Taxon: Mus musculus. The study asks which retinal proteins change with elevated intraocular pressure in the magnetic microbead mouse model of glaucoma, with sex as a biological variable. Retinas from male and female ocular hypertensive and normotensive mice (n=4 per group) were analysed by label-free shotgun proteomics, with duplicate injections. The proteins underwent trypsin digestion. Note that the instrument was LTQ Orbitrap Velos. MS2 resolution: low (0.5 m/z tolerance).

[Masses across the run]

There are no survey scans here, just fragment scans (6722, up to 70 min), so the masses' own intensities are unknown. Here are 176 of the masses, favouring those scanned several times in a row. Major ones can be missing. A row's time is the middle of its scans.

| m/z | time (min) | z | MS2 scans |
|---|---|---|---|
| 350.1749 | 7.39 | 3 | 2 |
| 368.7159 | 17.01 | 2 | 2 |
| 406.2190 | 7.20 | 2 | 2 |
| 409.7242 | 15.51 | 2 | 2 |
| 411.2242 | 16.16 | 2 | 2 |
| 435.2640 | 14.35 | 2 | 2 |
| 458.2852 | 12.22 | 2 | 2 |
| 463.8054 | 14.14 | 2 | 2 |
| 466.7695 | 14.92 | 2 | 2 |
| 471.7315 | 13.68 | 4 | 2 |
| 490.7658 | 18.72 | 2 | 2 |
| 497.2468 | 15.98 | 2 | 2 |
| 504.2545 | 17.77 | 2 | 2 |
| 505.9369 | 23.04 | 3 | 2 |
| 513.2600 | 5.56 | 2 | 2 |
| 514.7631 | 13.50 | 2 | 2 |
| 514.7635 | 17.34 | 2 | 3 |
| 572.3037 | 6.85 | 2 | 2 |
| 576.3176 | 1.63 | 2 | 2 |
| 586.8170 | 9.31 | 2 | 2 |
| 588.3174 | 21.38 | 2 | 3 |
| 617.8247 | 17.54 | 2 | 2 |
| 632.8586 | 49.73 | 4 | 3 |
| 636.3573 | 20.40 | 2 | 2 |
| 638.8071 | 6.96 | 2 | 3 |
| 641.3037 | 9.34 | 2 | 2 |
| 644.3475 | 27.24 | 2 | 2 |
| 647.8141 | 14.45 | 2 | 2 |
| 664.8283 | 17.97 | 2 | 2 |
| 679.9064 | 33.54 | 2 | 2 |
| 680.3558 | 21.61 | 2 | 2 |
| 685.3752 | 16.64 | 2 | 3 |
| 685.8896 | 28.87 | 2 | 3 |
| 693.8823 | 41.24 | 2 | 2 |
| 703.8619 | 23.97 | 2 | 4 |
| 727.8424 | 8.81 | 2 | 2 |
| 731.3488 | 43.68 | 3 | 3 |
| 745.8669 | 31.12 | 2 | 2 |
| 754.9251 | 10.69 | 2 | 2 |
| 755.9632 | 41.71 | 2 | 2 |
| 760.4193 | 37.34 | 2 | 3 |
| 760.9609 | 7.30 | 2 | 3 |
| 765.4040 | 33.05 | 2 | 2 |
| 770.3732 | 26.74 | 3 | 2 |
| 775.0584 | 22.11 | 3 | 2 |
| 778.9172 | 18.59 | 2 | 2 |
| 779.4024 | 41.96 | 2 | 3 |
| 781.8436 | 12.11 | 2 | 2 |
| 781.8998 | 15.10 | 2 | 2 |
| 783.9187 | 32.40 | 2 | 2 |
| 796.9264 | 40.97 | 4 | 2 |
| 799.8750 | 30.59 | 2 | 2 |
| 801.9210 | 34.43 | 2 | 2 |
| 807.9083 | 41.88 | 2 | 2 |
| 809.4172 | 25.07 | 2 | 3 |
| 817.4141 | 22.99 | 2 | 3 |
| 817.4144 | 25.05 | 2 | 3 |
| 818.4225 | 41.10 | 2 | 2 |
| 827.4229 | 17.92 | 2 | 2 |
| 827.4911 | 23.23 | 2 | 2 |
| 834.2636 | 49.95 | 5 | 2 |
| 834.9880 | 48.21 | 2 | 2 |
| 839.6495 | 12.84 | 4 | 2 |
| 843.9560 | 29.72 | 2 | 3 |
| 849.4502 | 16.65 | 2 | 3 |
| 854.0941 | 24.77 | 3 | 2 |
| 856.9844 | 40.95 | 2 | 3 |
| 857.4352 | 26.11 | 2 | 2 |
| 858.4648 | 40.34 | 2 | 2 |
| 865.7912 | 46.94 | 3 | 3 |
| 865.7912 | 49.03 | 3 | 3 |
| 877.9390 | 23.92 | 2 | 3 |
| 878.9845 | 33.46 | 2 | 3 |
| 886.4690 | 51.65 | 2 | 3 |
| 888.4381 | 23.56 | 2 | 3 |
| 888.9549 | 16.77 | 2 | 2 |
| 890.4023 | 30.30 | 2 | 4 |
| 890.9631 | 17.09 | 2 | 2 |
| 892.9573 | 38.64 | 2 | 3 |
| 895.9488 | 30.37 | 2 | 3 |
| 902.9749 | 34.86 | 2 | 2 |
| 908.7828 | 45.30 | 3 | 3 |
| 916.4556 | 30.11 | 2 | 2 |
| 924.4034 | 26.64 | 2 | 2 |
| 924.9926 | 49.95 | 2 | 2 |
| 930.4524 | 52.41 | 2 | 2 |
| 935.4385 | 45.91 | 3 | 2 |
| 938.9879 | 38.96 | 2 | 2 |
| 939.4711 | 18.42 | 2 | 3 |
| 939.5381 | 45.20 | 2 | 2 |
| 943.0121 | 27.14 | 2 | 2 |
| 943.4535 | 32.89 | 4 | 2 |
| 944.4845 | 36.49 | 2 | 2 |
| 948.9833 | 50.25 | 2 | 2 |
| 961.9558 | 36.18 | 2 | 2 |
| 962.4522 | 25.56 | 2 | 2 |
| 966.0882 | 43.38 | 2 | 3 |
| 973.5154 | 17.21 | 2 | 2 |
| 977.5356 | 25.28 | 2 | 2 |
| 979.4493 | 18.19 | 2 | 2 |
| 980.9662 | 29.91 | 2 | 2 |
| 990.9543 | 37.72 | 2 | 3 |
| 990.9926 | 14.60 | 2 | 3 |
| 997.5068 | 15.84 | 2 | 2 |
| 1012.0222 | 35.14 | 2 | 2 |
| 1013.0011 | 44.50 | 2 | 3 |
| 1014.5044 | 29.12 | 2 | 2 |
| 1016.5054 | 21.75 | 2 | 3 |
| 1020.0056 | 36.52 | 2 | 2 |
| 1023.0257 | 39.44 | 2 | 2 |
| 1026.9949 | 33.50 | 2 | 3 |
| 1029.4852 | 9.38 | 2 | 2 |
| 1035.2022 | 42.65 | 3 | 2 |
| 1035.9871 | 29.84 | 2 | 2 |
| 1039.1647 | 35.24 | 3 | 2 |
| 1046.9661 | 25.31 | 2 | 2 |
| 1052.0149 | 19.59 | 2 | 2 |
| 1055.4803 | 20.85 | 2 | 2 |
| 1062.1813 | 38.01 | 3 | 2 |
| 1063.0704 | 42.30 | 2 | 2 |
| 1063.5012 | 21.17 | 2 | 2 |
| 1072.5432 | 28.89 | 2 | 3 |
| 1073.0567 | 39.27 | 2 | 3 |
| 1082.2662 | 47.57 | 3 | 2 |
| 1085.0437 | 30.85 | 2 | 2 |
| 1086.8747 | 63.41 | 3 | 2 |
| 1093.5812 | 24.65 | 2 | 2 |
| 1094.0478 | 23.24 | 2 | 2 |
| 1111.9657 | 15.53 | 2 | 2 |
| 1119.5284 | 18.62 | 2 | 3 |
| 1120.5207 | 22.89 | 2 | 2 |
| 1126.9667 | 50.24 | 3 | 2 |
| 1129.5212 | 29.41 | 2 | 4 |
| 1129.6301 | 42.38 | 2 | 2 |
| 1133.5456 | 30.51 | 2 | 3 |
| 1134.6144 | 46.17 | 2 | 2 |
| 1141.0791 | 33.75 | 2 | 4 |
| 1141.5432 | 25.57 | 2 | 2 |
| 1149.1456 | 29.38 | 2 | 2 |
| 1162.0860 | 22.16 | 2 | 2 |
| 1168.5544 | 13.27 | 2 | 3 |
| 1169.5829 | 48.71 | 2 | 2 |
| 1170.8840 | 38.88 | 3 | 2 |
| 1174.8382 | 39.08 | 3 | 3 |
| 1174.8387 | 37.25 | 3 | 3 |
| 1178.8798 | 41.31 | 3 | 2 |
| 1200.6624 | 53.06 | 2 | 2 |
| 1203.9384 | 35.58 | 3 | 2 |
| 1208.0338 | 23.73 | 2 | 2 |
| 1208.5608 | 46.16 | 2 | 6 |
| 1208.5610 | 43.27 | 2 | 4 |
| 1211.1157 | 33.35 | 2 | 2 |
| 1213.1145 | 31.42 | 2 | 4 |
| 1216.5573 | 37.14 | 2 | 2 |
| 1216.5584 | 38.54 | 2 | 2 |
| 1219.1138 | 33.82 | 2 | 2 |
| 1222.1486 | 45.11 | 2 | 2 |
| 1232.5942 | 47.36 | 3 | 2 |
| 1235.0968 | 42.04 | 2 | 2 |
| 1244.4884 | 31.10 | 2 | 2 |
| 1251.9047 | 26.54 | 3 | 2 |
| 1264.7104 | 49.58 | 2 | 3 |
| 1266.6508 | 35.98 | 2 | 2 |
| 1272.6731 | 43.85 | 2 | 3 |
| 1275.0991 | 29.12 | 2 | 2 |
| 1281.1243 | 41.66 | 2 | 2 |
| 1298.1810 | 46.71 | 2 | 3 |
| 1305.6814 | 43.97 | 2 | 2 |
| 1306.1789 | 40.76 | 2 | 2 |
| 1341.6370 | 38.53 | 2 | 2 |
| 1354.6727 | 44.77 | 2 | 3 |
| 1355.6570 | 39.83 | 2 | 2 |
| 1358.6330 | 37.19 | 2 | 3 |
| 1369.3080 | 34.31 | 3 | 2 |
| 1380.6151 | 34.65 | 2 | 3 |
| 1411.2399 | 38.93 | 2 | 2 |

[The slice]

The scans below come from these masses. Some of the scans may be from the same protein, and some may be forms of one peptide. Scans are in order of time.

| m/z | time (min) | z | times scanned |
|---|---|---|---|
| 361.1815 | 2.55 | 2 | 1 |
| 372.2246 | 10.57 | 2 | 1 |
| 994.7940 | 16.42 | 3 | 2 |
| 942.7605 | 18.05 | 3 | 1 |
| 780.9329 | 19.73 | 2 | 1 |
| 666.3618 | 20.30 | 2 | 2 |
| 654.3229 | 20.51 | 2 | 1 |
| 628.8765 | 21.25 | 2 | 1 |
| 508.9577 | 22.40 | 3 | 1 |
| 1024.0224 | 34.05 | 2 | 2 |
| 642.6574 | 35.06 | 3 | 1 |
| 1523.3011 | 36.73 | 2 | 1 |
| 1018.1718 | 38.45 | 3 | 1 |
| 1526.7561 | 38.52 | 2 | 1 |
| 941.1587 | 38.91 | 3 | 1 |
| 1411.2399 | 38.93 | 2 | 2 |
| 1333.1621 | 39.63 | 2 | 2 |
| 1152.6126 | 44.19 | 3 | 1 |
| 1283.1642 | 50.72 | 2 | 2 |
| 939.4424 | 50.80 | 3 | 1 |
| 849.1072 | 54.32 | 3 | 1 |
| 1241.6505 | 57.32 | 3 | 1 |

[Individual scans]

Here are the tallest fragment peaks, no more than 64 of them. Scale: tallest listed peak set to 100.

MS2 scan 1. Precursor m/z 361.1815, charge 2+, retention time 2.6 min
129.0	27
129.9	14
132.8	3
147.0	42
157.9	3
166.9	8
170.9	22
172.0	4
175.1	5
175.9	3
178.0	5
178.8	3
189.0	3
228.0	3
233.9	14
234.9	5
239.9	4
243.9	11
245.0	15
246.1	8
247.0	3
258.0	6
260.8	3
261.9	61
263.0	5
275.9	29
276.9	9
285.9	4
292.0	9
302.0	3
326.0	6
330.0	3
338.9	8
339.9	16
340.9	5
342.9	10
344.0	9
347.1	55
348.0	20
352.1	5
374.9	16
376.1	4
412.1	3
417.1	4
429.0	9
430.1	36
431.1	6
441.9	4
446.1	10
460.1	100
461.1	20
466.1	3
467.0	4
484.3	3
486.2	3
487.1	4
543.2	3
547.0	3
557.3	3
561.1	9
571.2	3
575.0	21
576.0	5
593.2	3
ID: M(+15.99)SGSPVK
Confidence: uncertain, 50%
Peak labels:
- 129.0: y1-H2O
- 147.0: y1
- 243.9: y5++
- 292.0: b3
- 342.9: y3
- 412.1: y4-H2O
- 430.1: y4
- 431.1: y4 iso1
- 487.1: y5
- 575.0: b6
- 576.0: b6 iso1

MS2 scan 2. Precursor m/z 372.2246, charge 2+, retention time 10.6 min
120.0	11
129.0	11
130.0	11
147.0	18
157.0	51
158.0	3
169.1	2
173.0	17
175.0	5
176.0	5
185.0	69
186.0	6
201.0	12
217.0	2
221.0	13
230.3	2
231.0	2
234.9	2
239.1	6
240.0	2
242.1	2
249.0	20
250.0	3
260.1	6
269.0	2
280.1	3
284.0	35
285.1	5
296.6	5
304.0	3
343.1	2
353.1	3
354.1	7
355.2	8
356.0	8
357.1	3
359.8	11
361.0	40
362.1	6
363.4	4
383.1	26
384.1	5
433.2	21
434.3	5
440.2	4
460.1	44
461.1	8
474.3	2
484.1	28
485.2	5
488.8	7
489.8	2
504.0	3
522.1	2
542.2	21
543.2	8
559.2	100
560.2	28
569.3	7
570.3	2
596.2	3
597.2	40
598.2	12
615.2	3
ID: AIVVGER
Confidence: probable, 95%
Peak labels:
- 157.0: a2
- 175.0: y1
- 185.0: b2
- 284.0: b3
- 304.0: y2
- 343.1: y3-H2O
- 355.2: a4
- 361.0: y3
- 362.1: y3 iso1
- 383.1: b4
- 384.1: b4 iso1
- 440.2: b5
- 460.1: y4
- 461.1: y4 iso1
- 542.2: y5-NH3
- 543.2: y5-NH3 iso1
- 559.2: y5
- 560.2: y5 iso1
- 569.3: b6
- 570.3: b6 iso1

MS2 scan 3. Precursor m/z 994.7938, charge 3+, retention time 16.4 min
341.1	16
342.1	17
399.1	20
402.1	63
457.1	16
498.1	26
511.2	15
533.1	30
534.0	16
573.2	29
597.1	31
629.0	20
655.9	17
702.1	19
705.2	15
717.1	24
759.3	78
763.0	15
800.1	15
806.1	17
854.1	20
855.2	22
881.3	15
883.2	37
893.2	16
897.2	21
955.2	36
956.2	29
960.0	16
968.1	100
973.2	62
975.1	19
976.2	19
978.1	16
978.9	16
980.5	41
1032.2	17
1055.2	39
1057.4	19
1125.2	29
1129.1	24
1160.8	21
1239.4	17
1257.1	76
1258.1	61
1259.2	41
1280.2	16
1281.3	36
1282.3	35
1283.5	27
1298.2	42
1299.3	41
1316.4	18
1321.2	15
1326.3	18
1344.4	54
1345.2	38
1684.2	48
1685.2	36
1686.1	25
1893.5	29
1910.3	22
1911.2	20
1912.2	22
ID: DSSSRPETGPNESPAATPEVPTEEDARR
Confidence: probable, 90%
Peak labels:
- 402.1: y3
- 533.1: b5
- 629.0: b12++ or y5-NH3
- 759.3: b7
- 973.2: y8
- 1239.4: b12-H2O
- 1298.2: y11
- 1299.3: y11 iso1
- 1316.4: a13
- 1326.3: b13-H2O or b26++
- 1344.4: b13
- 1345.2: b13 iso1

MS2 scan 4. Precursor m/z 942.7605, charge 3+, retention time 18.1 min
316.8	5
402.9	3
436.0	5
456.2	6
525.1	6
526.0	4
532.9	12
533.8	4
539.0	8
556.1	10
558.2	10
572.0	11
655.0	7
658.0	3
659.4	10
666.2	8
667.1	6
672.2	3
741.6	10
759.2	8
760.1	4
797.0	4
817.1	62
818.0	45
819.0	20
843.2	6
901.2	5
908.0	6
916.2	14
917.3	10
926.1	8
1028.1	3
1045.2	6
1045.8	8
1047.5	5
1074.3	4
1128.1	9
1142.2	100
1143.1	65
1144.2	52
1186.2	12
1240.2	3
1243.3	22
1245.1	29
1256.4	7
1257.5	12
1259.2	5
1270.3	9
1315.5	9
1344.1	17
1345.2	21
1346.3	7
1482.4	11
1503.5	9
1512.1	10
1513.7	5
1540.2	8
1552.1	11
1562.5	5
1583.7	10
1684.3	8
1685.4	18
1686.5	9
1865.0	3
Compared with scan 3, this peptide measures about 156.10 Da lighter. Shared peaks include scan 3's b5, b7 and b13. Moved by the same mass: that scan's y8 to 817.1 (y7 here), y11 to 1142.2 (y10 here).
ID: DSSSRPETGPNESPAATPEVPTEEDAR
Confidence: probable, 90%
Peak labels:
- 532.9: b5
- 533.8: b5 iso1
- 572.0: y10++
- 741.6: y14++
- 759.2: b7
- 760.1: b7 iso1
- 817.1: y7
- 916.2: y8
- 1028.1: y9-NH3
- 1045.2: y9
- 1128.1: b11
- 1142.2: y10
- 1143.1: y10 iso1
- 1240.2: b12-NH3
- 1243.3: y11
- 1257.5: b12
- 1344.1: b13
- 1482.4: y14
- 1684.3: b17

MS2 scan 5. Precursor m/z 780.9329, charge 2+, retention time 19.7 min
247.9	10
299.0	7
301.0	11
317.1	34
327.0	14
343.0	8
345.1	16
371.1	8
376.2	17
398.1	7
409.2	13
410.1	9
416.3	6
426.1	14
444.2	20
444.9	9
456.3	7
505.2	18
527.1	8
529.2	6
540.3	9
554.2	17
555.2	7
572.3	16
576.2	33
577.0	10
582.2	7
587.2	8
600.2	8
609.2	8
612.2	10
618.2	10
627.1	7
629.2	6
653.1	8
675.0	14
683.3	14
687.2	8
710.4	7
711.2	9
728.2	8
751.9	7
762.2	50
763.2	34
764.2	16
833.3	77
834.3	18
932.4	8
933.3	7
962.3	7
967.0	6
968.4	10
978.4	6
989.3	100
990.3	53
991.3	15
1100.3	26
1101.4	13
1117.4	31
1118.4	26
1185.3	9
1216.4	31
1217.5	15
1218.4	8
ID: TSGVVQGVASVAEKTK
Confidence: secure, 99%
Peak labels:
- 247.9: y2
- 317.1: a4
- 327.0: b4-H2O
- 345.1: b4
- 376.2: y3
- 416.3: a5
- 426.1: b5-H2O
- 444.2: b5
- 505.2: y4
- 554.2: b6-H2O
- 572.3: b6
- 576.2: y5
- 577.0: y5 iso1
- 612.2: b7-NH3
- 629.2: b7
- 675.0: y6
- 710.4: b8-H2O
- 711.2: b8-NH3
- 728.2: b8
- 762.2: y7
- 833.3: y8
- 834.3: y8 iso1
- 932.4: y9
- 968.4: b11-NH3
- 989.3: y10
- 990.3: y10 iso1
- 1117.4: y11
- 1118.4: y11 iso1
- 1185.3: b13
- 1216.4: y12
- 1217.5: y12 iso1

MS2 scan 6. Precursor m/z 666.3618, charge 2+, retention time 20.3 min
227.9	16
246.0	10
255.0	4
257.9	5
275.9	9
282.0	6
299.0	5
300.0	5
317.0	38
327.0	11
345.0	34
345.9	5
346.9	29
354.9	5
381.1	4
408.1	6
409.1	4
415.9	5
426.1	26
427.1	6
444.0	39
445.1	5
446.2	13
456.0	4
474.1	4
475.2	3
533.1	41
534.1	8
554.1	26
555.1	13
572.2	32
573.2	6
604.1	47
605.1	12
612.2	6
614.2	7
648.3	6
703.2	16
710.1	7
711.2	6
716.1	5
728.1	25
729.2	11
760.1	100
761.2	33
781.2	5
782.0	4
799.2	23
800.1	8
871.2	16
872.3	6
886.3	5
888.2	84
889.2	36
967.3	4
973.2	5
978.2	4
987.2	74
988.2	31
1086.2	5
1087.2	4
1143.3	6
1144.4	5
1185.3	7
Against scan 5, the neutral mass is about 229.14 Da lighter. Recurring here: that scan's b4, b5, b8 and b13. Moved by the same mass: that scan's y4 to 275.9 (y2 here), y5 to 346.9 (y3 here), y6 to 446.2 (y4 here), y7 to 533.1 (y5 here), y8 to 604.1 (y6 here).
ID: TSGVVQGVASVAEK
Confidence: secure, 99%
Peak labels:
- 227.9: b3-H2O
- 246.0: b3
- 257.9: y2-H2O
- 275.9: y2
- 317.0: a4
- 327.0: b4-H2O
- 345.0: b4
- 346.9: y3
- 415.9: a5
- 426.1: b5-H2O
- 427.1: b5-H2O iso1
- 444.0: b5
- 445.1: b5 iso1
- 446.2: y4
- 533.1: y5
- 534.1: y5 iso1
- 554.1: b6-H2O
- 572.2: b6 or y12++
- 604.1: y6
- 605.1: y6 iso1
- 612.2: b7-NH3
- 703.2: y7
- 710.1: b8-H2O
- 728.1: b8
- 729.2: b8 iso1
- 760.1: y8
- 761.2: y8 iso1
- 781.2: b9-H2O
- 799.2: b9
- 800.1: b9 iso1
- 871.2: y9-NH3
- 872.3: y9-NH3 iso1
- 886.3: b10
- 888.2: y9
- 889.2: y9 iso1
- 967.3: b11-H2O
- 987.2: y10
- 988.2: y10 iso1
- 1143.3: y12
- 1185.3: b13

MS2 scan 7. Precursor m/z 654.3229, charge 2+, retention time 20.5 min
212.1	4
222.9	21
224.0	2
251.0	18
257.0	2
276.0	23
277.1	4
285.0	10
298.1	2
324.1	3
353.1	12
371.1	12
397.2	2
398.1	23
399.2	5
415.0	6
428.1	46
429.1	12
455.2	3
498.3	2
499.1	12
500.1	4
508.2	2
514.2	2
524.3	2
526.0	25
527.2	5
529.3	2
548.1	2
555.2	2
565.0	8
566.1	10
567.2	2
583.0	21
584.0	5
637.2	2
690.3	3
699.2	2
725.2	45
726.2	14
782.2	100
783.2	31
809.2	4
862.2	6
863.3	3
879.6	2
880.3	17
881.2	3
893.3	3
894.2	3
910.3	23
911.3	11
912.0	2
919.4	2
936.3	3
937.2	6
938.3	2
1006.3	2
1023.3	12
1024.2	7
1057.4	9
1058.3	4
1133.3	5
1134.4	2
ID: SYFQGPEAGPVR
Confidence: secure, 99%
Peak labels:
- 222.9: a2
- 251.0: b2
- 257.0: y2-NH3
- 353.1: y3-H2O
- 371.1: y3
- 398.1: b3
- 399.2: b3 iso1
- 428.1: y4
- 429.1: y4 iso1
- 499.1: y5
- 500.1: y5 iso1
- 526.0: b4
- 527.2: b4 iso1
- 529.3: y10++
- 555.2: a5
- 565.0: b5-H2O
- 566.1: b5-NH3
- 567.2: b5-NH3 iso1
- 583.0: b5
- 584.0: b5 iso1
- 725.2: y7
- 726.2: y7 iso1
- 782.2: y8
- 783.2: y8 iso1
- 809.2: b7
- 862.2: b8-H2O
- 880.3: b8
- 881.2: b8 iso1
- 893.3: y9-NH3
- 910.3: y9
- 911.3: y9 iso1
- 937.2: b9
- 938.3: b9 iso1
- 1057.4: y10
- 1058.3: y10 iso1
- 1133.3: b11
- 1134.4: b11 iso1

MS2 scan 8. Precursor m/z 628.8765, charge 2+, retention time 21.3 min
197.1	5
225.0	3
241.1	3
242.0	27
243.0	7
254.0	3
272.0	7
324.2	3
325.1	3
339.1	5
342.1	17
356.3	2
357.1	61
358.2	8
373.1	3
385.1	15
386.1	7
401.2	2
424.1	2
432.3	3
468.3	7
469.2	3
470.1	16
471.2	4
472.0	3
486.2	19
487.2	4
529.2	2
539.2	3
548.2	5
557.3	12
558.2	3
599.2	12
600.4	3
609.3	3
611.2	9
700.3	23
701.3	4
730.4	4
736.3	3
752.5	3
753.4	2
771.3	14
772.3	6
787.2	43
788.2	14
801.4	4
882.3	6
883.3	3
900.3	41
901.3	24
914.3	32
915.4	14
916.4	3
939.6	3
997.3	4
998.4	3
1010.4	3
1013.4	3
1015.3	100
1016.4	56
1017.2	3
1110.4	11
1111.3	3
ID: IKDLSTIEPLK
Confidence: probable, 85%
Also possible: LKDISTLEPLK - outside chance, 10%
Peak labels for the leading candidate:
- 225.0: b2-NH3
- 242.0: b2
- 342.1: y6-H2O++ or y6-NH3++
- 357.1: y3 or b3
- 385.1: y7-H2O++
- 470.1: b4
- 471.2: b4 iso1
- 486.2: y4
- 487.2: y4 iso1
- 529.2: a5
- 539.2: b5-H2O
- 557.3: b5
- 558.2: b5 iso1
- 599.2: y5
- 600.4: y5 iso1
- 700.3: y6
- 701.3: y6 iso1
- 771.3: b7
- 772.3: b7 iso1
- 787.2: y7
- 788.2: y7 iso1
- 900.3: y8 or b8
- 1015.3: y9
- 1016.4: y9 iso1
- 1110.4: b10
- 1111.3: b10 iso1

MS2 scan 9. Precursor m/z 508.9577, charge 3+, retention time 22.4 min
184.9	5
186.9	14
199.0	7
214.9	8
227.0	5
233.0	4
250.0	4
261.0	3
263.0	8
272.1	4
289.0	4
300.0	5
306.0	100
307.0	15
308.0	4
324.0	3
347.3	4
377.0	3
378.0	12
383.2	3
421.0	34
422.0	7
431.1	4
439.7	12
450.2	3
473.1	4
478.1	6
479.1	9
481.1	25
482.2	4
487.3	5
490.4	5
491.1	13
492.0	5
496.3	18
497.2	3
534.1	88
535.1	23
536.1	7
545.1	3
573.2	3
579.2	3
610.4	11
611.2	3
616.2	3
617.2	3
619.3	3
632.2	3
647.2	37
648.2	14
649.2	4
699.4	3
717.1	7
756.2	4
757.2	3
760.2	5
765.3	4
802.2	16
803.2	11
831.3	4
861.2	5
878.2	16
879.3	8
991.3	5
ID: KIVHTDALIIDMR
Confidence: secure, 99%
Peak labels:
- 289.0: y2-NH3
- 306.0: y2
- 383.2: b7++
- 421.0: y3
- 422.0: y3 iso1
- 439.7: b8++
- 478.1: b4
- 496.3: b9++
- 534.1: y4
- 535.1: y4 iso1
- 579.2: b5
- 610.4: b11++
- 647.2: y5
- 648.2: y5 iso1
- 760.2: y6
- 765.3: b7
- 831.3: y7
- 878.2: b8
- 879.3: b8 iso1

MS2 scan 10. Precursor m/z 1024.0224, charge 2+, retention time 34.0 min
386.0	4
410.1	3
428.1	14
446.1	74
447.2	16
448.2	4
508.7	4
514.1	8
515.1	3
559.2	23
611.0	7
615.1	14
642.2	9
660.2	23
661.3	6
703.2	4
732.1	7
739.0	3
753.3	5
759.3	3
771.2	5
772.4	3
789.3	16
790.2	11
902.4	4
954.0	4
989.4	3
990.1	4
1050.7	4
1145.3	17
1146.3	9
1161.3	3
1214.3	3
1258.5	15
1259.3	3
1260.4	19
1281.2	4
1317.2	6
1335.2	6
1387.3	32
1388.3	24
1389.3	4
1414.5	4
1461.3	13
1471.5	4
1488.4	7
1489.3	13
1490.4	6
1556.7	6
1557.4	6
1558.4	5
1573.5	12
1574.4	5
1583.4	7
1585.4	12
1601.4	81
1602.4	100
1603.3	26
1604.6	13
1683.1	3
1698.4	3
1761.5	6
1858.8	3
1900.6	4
ID: (+42.01)-METQTVQRELETLPTTK
Confidence: secure, 99%
Peak labels:
- 386.0: b3-H2O
- 428.1: y4-H2O
- 446.1: y4
- 447.2: y4 iso1
- 514.1: b4-H2O
- 559.2: y5
- 615.1: b5-H2O
- 642.2: y6-H2O
- 660.2: y6
- 661.3: y6 iso1
- 732.1: b6
- 771.2: y7-H2O
- 789.3: y7
- 902.4: y8
- 1145.3: b9
- 1146.3: b9 iso1
- 1258.5: b10
- 1259.3: b10 iso1
- 1387.3: b11
- 1388.3: b11 iso1
- 1414.5: y12
- 1471.5: b12-NH3
- 1488.4: b12
- 1573.5: a13
- 1583.4: b13-H2O

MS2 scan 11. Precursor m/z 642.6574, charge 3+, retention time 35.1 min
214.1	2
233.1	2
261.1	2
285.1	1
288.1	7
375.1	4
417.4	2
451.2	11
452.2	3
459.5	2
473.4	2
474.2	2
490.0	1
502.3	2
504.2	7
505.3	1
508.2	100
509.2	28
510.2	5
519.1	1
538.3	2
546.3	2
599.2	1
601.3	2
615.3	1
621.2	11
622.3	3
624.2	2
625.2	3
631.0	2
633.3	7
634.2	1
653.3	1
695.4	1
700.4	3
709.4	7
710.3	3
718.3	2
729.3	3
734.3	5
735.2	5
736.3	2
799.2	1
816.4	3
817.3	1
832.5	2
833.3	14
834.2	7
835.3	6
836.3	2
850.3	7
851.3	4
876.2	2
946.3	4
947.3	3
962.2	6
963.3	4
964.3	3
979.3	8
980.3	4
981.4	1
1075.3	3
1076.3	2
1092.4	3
ID: FSFHTNVLEDNIGYLR isolated at M+1
Confidence: probable, 90%
Peak labels:
- 288.1: y2
- 451.2: y3
- 452.2: y3 iso1
- 508.2: y4
- 509.2: y4 iso1
- 621.2: y5
- 622.3: y5 iso1
- 709.4: b12++
- 734.3: b6
- 735.2: y6
- 736.3: y6 iso1
- 833.3: b7
- 834.2: b7 iso1
- 850.3: y7
- 851.3: y7 iso1
- 946.3: b8
- 947.3: b8 iso1
- 979.3: y8
- 980.3: y8 iso1
- 1092.4: y9

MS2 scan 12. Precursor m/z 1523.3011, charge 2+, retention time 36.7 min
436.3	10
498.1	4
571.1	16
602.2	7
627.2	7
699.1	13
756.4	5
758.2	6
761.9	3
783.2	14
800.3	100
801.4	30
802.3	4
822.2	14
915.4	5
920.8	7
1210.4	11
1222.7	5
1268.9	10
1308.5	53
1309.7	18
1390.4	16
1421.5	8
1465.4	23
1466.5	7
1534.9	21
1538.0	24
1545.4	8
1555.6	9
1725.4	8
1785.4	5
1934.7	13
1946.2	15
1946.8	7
ID: EATESFASDPILYRPVAVALDTKGPEIR
Confidence: probable, 90%
Peak labels:
- 571.1: y5
- 699.1: y6
- 783.2: y7-NH3
- 800.3: y7
- 801.4: y7 iso1
- 915.4: y8
- 1308.5: y24++
- 1946.8: b18

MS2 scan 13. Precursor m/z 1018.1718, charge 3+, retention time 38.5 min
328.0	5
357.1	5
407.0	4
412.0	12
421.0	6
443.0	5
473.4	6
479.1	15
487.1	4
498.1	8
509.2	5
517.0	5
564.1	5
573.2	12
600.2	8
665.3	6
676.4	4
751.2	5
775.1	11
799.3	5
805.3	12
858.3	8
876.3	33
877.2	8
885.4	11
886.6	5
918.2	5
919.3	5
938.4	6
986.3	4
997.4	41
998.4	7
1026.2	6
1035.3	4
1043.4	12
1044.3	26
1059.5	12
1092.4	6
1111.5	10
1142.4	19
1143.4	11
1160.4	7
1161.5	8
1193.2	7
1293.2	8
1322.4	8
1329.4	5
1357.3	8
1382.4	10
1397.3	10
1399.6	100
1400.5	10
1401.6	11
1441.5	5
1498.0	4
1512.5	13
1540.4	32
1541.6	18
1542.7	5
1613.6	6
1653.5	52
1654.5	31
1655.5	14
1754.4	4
ID: SLGPLGGGGQTWEGSGVLPC(+57.02)VGTPAEQALEK
Confidence: probable, 90%
Peak labels:
- 564.1: b7-H2O
- 876.3: b19++
- 885.4: y8
- 886.6: y8 iso1
- 986.3: y9
- 1043.4: y10
- 1111.5: b12
- 1142.4: y11
- 1143.4: y11 iso1
- 1293.2: y26++
- 1382.4: y13-NH3
- 1399.6: y13
- 1400.5: y13 iso1
- 1441.5: b16
- 1512.5: y14
- 1540.4: b17
- 1541.6: b17 iso1
- 1653.5: b18
- 1654.5: b18 iso1

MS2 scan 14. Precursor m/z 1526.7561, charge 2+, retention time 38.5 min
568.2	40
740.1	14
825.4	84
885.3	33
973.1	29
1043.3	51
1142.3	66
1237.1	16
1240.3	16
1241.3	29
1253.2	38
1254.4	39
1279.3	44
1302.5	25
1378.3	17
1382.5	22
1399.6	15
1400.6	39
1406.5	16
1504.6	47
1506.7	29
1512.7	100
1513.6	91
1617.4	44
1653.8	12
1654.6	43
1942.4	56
Same neutral mass as scan 13, at another charge and at about the same time. Shared peaks include scan 13's b18, y8, y10, y11, y13 and y14.
ID: SLGPLGGGGQTWEGSGVLPC(+57.02)VGTPAEQALEK
Confidence: probable, 90%
Peak labels:
- 885.3: y8
- 1043.3: y10
- 1142.3: y11
- 1240.3: b13
- 1279.3: b14-H2O
- 1302.5: y12
- 1382.5: y13-NH3
- 1399.6: y13
- 1512.7: y14
- 1513.6: y14 iso1
- 1653.8: b18

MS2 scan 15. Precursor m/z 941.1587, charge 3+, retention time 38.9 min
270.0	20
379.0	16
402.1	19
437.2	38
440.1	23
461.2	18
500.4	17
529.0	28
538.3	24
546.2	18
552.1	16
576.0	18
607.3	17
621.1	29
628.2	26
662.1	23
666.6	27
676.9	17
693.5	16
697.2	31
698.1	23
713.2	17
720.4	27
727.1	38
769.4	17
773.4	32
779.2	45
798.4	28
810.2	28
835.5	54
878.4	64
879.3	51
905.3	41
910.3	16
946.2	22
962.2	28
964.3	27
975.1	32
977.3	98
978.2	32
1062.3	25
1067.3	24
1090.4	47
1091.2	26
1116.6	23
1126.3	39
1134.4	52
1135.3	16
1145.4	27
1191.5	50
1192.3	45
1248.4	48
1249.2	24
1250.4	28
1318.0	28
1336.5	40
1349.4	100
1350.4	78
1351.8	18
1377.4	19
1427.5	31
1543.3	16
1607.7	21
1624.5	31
ID: YSADKDVVVLTSGHTGGVAEDIAYILK
Confidence: secure, 99%
Peak labels:
- 437.2: b4
- 607.3: y5
- 662.1: b6-H2O
- 720.4: y6
- 779.2: b7
- 835.5: y7
- 878.4: b8
- 964.3: y8
- 977.3: b9
- 978.2: b9 iso1
- 1090.4: b10
- 1116.6: y10-H2O
- 1134.4: y10
- 1135.3: y10 iso1
- 1191.5: y11 or b11
- 1248.4: y12
- 1249.2: y12 iso1
- 1250.4: y24++ or a12
- 1349.4: y13
- 1350.4: y13 iso1

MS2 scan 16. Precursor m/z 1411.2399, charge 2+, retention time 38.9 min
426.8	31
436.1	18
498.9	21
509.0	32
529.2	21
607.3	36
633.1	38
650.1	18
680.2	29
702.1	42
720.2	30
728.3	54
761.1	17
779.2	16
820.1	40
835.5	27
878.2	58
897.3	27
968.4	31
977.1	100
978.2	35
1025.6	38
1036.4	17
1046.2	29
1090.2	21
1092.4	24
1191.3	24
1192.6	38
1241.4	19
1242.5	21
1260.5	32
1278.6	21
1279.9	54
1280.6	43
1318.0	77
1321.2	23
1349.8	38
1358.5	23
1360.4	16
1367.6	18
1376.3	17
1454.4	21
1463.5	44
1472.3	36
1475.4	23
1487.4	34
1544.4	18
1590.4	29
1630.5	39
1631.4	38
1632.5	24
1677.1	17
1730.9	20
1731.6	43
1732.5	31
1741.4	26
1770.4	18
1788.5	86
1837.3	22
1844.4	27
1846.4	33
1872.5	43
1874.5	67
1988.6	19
The same neutral mass as scan 15, at another charge and at about the same time. Recurring here: scan 15's b7, b8, b9, b10, y5 and y6.
ID: YSADKDVVVLTSGHTGGVAEDIAYILK
Confidence: probable, 90%
Peak labels:
- 607.3: y5
- 680.2: b6
- 702.1: y6-H2O
- 720.2: y6
- 761.1: b7-H2O
- 779.2: b7
- 878.2: b8
- 977.1: b9
- 978.2: b9 iso1
- 1090.2: b10
- 1191.3: b11 or y11
- 1241.4: y24-H2O++
- 1260.5: b12-H2O
- 1278.6: b12
- 1454.4: b14-H2O
- 1472.3: b14
- 1630.5: y16 or b16
- 1731.6: y17
- 1732.5: y17 iso1

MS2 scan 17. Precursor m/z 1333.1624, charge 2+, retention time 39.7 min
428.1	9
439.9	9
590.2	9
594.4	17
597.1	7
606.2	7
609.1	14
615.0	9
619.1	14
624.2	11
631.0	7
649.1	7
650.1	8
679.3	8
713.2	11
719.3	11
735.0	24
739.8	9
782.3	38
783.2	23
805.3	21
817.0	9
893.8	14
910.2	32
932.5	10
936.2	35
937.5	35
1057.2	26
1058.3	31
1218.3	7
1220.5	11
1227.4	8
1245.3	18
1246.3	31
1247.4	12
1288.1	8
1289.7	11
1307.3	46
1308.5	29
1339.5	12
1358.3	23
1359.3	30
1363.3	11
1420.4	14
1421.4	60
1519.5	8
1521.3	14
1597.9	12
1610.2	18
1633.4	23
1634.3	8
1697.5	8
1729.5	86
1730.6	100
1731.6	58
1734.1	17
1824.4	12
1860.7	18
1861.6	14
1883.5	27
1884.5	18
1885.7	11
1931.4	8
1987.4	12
Relative to scan 7, this peptide measures about 1357.68 Da heavier. The peaks in common include that scan's y4, y8, y9 and y10. Moved by the same mass: that scan's b4 to 1883.5 (b18 here).
ID: HNPGGPSSAMPLVLSYFQGPEAGPVR
Confidence: probable, 90%
Peak labels:
- 428.1: y4
- 619.1: a7
- 782.3: y8
- 783.2: y8 iso1
- 805.3: b9
- 817.0: y15++
- 910.2: y9
- 936.2: b10
- 1057.2: y10
- 1220.5: y11
- 1227.4: b13-H2O
- 1245.3: b13
- 1246.3: b25++
- 1307.3: y12
- 1358.3: b14
- 1420.4: y13
- 1519.5: y14
- 1729.5: y16
- 1730.6: y16 iso1
- 1860.7: y17
- 1861.6: y17 iso1
- 1883.5: b18
- 1884.5: b18 iso1

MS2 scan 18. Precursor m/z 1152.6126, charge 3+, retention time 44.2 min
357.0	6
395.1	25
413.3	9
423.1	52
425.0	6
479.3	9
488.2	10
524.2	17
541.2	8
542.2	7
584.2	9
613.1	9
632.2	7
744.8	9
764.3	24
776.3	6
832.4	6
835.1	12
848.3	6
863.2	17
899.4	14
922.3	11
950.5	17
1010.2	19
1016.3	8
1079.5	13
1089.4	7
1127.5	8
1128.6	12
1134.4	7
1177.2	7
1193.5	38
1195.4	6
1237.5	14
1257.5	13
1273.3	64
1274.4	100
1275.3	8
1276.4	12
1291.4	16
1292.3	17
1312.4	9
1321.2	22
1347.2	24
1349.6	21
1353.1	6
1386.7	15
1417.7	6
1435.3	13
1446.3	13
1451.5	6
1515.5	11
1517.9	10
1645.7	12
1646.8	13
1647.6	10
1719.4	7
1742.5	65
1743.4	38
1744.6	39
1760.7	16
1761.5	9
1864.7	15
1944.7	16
ID: TAHIPEDAKDRIPGIVPMQIPSPEVFEDLIK
Confidence: probable, 90%
Peak labels:
- 395.1: a4
- 423.1: b4
- 488.2: y4
- 632.2: b6-NH3
- 764.3: y6 or b7
- 835.1: b8
- 848.3: b16-H2O++
- 863.2: y7
- 1089.4: y9
- 1273.3: y11
- 1386.7: y12
- 1645.7: y14
- 1646.8: y14 iso1
- 1742.5: y15
- 1743.4: y15 iso1

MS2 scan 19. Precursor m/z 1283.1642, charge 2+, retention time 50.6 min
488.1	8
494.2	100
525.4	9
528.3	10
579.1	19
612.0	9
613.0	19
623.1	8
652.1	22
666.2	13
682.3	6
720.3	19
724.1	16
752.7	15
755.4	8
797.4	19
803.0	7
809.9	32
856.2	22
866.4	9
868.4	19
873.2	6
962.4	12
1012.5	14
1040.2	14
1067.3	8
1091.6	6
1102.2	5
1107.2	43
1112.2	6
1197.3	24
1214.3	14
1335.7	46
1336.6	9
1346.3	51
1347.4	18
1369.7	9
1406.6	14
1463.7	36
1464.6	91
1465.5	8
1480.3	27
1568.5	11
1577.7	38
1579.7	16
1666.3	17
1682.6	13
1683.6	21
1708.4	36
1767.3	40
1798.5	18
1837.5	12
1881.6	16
ID: VTSEGALAEMLGADLQILSGDPHLK
Confidence: probable, 90%
Peak labels:
- 494.2: y4
- 666.2: y6
- 866.4: y8
- 962.4: y9-NH3
- 1102.2: b11
- 1107.2: y10
- 1335.7: y12
- 1336.6: y12 iso1
- 1406.6: y13
- 1463.7: y14
- 1568.5: b16-H2O

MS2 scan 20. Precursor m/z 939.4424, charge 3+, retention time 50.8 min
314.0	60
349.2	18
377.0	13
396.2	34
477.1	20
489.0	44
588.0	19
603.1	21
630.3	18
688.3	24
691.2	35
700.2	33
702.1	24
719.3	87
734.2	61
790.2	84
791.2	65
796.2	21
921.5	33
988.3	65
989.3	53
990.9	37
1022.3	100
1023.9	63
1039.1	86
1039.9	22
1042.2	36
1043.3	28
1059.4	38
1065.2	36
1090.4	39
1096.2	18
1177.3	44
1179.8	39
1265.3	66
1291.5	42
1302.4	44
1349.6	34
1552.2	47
ID: ILLDNYC(+57.02)FPENLM(+15.99)GMQAAIEQAMK
Confidence: probable, 85%
Peak labels:
- 349.2: y3
- 477.1: y4
- 588.0: y5-H2O
- 702.1: y6-NH3
- 719.3: y6 or y13++
- 790.2: y7
- 1039.1: b8
- 1177.3: y11
- 1265.3: b10

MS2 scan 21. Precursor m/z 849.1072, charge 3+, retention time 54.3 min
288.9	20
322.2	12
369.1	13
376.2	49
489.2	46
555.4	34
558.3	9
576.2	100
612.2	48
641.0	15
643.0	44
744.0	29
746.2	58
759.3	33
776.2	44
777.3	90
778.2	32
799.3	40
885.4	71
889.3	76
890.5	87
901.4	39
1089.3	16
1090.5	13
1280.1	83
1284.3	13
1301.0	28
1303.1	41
ID: not identified

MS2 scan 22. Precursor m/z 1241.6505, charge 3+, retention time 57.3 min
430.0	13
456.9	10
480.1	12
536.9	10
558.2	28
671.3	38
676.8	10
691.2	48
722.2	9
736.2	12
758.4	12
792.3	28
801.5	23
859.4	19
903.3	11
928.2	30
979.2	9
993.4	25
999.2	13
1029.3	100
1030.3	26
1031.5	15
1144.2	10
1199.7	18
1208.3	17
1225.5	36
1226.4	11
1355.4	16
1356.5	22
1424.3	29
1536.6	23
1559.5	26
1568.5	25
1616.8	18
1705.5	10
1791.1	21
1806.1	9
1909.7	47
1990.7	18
ID: SIEGKIEGLTDEFEELEFLSTINVGLTSISNLPK
Confidence: uncertain, 60%
Peak labels:
- 558.2: y5
- 671.3: y6
- 758.4: y7
- 859.4: y8
- 1029.3: y10
- 1030.3: y10 iso1

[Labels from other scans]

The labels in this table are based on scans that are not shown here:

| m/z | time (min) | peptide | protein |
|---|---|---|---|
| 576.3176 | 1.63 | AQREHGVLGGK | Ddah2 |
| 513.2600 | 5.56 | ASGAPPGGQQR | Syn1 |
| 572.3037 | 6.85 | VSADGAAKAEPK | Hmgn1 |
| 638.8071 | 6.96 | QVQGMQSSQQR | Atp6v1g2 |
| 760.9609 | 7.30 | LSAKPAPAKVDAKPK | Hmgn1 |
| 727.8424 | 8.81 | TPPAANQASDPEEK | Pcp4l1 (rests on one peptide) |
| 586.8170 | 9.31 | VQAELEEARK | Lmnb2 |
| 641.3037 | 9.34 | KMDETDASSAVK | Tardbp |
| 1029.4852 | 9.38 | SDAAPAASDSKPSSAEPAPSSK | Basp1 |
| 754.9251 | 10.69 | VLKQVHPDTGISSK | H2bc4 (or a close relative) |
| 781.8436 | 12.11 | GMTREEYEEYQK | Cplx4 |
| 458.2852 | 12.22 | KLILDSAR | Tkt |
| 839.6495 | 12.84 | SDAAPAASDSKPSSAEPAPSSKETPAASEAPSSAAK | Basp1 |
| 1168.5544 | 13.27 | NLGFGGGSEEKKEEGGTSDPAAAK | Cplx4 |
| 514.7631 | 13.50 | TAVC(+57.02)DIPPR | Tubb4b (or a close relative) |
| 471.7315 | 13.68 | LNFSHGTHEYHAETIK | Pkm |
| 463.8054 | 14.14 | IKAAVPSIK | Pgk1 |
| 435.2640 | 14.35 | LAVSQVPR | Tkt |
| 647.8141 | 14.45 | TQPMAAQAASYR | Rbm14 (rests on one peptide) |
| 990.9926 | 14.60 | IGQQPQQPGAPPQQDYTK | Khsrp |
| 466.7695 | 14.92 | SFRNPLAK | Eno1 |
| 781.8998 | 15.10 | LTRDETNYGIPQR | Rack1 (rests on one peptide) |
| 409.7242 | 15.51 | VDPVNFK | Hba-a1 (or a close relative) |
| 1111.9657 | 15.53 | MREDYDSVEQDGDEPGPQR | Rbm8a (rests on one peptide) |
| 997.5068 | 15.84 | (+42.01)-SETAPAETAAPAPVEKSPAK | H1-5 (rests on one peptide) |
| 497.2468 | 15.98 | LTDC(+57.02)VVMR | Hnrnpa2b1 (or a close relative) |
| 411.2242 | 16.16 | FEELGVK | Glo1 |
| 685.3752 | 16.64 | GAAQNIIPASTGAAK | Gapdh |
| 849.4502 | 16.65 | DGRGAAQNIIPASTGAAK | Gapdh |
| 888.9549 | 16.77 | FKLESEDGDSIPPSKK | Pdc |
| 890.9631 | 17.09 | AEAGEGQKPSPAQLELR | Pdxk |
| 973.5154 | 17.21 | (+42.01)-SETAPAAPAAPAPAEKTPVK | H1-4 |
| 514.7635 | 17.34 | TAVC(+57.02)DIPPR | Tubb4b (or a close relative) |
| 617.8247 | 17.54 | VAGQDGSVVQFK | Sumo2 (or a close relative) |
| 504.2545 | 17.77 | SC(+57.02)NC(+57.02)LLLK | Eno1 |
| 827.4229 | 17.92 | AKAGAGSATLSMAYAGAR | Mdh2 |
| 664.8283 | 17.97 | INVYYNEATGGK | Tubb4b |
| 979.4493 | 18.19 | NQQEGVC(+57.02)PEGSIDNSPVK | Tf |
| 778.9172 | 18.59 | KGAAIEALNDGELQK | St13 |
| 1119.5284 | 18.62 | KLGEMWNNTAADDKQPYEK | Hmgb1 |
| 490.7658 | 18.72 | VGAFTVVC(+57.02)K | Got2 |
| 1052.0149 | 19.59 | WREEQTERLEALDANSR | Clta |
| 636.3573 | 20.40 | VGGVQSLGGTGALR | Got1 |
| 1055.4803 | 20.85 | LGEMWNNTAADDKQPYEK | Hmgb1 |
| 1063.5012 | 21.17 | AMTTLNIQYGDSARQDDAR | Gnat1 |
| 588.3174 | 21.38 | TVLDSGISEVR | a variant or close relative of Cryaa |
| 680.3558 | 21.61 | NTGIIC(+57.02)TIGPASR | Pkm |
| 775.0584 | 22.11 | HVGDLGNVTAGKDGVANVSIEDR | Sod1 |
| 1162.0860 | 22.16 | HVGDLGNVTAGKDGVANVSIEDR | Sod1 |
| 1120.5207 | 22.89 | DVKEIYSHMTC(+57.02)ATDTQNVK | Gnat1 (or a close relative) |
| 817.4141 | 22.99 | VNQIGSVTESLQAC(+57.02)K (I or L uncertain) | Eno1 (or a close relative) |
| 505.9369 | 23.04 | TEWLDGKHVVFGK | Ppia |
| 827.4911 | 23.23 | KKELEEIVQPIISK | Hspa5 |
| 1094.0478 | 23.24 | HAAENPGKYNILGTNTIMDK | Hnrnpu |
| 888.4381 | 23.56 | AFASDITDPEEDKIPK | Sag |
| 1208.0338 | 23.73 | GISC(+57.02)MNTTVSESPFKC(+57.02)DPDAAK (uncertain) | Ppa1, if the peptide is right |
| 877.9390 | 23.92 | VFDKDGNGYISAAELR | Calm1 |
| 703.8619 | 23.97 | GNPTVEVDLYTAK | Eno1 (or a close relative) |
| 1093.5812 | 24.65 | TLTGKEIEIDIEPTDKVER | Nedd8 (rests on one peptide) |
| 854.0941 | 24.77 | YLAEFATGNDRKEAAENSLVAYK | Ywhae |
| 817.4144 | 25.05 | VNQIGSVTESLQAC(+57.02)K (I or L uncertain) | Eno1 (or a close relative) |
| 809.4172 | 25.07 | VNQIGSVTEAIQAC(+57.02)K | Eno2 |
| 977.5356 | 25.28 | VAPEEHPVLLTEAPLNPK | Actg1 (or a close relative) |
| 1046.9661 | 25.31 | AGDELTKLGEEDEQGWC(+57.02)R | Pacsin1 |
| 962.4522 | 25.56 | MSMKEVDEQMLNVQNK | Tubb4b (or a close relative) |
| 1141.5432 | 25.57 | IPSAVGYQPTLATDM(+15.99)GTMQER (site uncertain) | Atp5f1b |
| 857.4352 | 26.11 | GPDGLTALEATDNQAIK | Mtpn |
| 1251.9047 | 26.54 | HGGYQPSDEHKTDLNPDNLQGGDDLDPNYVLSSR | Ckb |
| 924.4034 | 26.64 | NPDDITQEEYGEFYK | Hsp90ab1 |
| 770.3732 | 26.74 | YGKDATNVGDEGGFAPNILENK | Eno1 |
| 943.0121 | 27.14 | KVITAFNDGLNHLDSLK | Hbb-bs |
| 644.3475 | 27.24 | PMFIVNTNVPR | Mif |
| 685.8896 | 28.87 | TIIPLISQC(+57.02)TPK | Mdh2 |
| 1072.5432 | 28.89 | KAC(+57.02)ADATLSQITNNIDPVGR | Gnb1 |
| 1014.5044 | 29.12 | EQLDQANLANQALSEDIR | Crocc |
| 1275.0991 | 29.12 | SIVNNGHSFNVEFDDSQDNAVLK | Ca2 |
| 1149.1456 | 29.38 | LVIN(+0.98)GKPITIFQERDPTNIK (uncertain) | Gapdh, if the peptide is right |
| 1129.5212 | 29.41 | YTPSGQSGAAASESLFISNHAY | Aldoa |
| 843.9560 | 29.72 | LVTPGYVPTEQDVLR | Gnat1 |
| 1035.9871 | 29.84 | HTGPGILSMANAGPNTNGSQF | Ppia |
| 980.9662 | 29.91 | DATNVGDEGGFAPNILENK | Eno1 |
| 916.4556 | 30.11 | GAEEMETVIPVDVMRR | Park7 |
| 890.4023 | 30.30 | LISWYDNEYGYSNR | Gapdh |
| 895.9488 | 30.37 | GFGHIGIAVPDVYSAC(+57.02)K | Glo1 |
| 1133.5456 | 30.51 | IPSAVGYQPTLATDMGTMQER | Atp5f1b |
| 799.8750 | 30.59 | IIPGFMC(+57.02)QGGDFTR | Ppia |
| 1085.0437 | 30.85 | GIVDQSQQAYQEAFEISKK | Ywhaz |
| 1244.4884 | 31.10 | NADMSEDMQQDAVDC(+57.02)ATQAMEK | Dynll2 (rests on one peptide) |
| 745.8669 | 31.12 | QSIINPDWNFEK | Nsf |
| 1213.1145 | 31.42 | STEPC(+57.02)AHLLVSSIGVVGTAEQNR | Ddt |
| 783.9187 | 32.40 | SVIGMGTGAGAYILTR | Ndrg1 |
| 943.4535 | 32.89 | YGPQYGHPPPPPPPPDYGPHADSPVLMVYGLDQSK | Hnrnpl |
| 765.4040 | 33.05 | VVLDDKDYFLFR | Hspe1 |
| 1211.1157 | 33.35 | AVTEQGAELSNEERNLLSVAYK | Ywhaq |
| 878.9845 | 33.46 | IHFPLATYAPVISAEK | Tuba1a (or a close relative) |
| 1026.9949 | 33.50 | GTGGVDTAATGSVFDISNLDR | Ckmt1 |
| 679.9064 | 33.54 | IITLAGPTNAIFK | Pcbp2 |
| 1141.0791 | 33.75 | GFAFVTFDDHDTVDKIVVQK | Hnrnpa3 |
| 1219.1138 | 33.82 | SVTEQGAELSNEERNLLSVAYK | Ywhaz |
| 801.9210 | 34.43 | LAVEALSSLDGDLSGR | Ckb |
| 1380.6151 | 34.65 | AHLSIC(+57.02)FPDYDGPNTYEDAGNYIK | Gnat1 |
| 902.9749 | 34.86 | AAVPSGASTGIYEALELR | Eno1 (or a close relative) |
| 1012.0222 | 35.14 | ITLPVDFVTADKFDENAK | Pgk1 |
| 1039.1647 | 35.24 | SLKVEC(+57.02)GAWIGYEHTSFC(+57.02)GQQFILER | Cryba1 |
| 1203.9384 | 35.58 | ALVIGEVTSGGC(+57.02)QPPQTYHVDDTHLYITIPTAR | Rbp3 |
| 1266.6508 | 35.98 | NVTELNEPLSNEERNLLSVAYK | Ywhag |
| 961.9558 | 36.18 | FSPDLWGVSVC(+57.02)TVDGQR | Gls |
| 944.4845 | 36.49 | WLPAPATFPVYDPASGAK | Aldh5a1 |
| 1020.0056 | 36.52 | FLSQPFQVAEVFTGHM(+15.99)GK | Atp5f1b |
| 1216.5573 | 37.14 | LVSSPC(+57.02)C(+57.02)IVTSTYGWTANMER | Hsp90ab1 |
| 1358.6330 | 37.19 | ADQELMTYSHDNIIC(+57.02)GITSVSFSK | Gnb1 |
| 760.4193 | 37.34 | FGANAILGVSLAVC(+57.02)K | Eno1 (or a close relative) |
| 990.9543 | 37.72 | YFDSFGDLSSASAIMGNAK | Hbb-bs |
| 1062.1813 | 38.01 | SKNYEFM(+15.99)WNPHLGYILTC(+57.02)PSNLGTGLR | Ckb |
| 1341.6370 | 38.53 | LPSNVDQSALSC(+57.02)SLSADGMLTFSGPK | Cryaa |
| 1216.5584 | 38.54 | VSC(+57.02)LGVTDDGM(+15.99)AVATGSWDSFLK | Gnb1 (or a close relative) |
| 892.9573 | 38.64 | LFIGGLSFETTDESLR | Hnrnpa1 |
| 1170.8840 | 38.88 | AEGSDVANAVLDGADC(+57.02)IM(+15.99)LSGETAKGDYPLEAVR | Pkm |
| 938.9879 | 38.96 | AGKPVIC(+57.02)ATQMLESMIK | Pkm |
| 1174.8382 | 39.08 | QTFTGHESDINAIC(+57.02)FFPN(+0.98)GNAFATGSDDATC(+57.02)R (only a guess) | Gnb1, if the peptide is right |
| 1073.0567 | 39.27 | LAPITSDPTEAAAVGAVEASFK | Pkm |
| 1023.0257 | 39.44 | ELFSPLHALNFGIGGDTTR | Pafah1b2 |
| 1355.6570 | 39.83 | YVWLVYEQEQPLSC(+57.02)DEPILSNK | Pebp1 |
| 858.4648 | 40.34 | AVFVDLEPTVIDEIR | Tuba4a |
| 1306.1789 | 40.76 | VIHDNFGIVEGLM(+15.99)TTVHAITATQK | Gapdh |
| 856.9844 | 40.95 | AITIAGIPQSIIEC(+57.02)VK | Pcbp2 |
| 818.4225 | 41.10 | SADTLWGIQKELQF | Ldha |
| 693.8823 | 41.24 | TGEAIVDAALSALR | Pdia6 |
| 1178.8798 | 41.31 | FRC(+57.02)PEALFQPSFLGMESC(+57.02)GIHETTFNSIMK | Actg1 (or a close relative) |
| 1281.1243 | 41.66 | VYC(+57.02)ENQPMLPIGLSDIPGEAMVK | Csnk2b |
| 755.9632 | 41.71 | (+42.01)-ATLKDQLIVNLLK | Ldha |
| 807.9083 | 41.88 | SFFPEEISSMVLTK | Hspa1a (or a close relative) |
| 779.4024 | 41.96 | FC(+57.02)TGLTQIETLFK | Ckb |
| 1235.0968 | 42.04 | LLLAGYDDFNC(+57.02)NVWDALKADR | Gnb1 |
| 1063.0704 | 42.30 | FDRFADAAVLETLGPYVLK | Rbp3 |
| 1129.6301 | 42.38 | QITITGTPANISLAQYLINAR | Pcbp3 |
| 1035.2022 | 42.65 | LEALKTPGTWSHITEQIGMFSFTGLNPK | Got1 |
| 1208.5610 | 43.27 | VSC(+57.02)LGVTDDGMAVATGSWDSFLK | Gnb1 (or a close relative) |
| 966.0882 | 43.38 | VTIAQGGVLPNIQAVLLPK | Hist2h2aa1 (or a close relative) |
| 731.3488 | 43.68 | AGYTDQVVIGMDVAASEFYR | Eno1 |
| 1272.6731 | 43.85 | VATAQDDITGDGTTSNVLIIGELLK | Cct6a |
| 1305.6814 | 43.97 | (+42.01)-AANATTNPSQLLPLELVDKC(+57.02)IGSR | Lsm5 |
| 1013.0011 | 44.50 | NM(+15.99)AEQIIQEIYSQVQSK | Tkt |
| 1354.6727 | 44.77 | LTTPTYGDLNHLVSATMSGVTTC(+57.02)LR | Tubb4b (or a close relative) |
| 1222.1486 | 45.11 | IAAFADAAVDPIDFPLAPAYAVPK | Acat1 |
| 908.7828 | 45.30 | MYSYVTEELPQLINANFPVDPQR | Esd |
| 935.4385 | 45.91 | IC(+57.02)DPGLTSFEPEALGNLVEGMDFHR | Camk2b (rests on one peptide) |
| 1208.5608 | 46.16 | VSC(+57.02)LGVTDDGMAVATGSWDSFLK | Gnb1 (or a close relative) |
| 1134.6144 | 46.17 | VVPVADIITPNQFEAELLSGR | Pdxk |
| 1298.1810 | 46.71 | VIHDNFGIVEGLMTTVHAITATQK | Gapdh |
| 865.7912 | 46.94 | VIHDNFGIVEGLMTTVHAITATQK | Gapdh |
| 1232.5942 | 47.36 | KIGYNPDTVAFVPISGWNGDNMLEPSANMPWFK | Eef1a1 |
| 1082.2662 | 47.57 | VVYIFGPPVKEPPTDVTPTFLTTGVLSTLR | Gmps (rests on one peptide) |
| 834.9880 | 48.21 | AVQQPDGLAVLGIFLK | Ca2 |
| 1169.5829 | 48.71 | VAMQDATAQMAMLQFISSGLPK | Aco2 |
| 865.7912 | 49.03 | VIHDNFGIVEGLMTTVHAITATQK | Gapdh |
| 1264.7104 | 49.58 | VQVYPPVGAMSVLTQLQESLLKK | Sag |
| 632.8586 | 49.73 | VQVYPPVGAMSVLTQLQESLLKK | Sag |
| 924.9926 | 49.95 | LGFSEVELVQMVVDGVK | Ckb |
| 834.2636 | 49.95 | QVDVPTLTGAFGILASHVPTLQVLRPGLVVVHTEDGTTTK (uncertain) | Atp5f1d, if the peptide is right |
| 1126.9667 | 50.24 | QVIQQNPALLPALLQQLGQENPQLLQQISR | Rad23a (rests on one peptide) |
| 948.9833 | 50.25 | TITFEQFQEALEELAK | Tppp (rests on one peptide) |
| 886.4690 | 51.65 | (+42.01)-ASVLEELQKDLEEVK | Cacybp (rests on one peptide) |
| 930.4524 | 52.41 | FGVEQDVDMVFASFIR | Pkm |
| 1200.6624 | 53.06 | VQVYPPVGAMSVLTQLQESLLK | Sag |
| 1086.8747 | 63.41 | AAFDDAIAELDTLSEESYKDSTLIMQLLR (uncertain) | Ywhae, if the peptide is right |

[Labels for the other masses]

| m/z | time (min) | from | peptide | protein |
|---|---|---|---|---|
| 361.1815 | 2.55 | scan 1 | M(+15.99)SGSPVK (uncertain) | Taldo1, if the peptide is right |
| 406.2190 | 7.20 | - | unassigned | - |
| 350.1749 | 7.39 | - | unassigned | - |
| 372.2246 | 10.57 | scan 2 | AIVVGER | Rbp3 |
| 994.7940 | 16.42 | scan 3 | DSSSRPETGPNESPAATPEVPTEEDARR | Rbp3 |
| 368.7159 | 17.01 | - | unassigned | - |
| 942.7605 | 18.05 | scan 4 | DSSSRPETGPNESPAATPEVPTEEDAR | Rbp3 |
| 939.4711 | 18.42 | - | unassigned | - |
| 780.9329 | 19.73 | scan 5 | TSGVVQGVASVAEKTK | Sncb |
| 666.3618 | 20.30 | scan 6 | TSGVVQGVASVAEK | Sncb |
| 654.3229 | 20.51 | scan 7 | SYFQGPEAGPVR | Rbp3 |
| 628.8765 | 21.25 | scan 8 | IKDLSTIEPLK | Anp32a (or a close relative) |
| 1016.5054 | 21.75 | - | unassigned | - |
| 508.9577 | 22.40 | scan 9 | KIVHTDALIIDMR | Rbp3 |
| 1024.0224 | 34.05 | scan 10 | (+42.01)-METQTVQRELETLPTTK | Cryba1 |
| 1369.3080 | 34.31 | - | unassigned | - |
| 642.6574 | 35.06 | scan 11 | FSFHTNVLEDNIGYLR isolated at M+1 | Rbp3 |
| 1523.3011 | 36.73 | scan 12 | EATESFASDPILYRPVAVALDTKGPEIR | Pkm |
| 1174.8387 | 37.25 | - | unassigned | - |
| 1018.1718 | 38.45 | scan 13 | SLGPLGGGGQTWEGSGVLPC(+57.02)VGTPAEQALEK | Rbp3 |
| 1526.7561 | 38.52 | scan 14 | SLGPLGGGGQTWEGSGVLPC(+57.02)VGTPAEQALEK | Rbp3 |
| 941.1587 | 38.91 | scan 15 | YSADKDVVVLTSGHTGGVAEDIAYILK | Rbp3 |
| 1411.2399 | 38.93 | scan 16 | YSADKDVVVLTSGHTGGVAEDIAYILK | Rbp3 |
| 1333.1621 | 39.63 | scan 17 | HNPGGPSSAMPLVLSYFQGPEAGPVR | Rbp3 |
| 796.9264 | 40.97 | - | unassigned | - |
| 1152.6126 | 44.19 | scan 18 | TAHIPEDAKDRIPGIVPMQIPSPEVFEDLIK | Rbp3 |
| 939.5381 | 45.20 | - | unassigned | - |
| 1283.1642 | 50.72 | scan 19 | VTSEGALAEMLGADLQILSGDPHLK | Rbp3 |
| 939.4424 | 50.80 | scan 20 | ILLDNYC(+57.02)FPENLM(+15.99)GMQAAIEQAMK | Rbp3 |
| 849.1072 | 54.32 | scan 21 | unassigned | - |
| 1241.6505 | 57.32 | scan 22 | SIEGKIEGLTDEFEELEFLSTINVGLTSISNLPK (uncertain) | Anp32a, if the peptide is right |

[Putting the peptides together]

- Scans 2, 3, 4, 7, 9, 11, 13, 14, 15, 16, 17, 18, 19 and 20: 12 peptides of Retinol-binding protein 3 (Rbp3, P49194). These scans cover residues 34-57, 221-247, 252-258, 285-315, 394-421, 478-503, 973-1044 and 1068-1080 of its 1234 residues.
- Scans 5 and 6: 2 peptides of Beta-synuclein (Sncb, Q91ZZ3). These scans cover residues 44-59 of its 133 residues.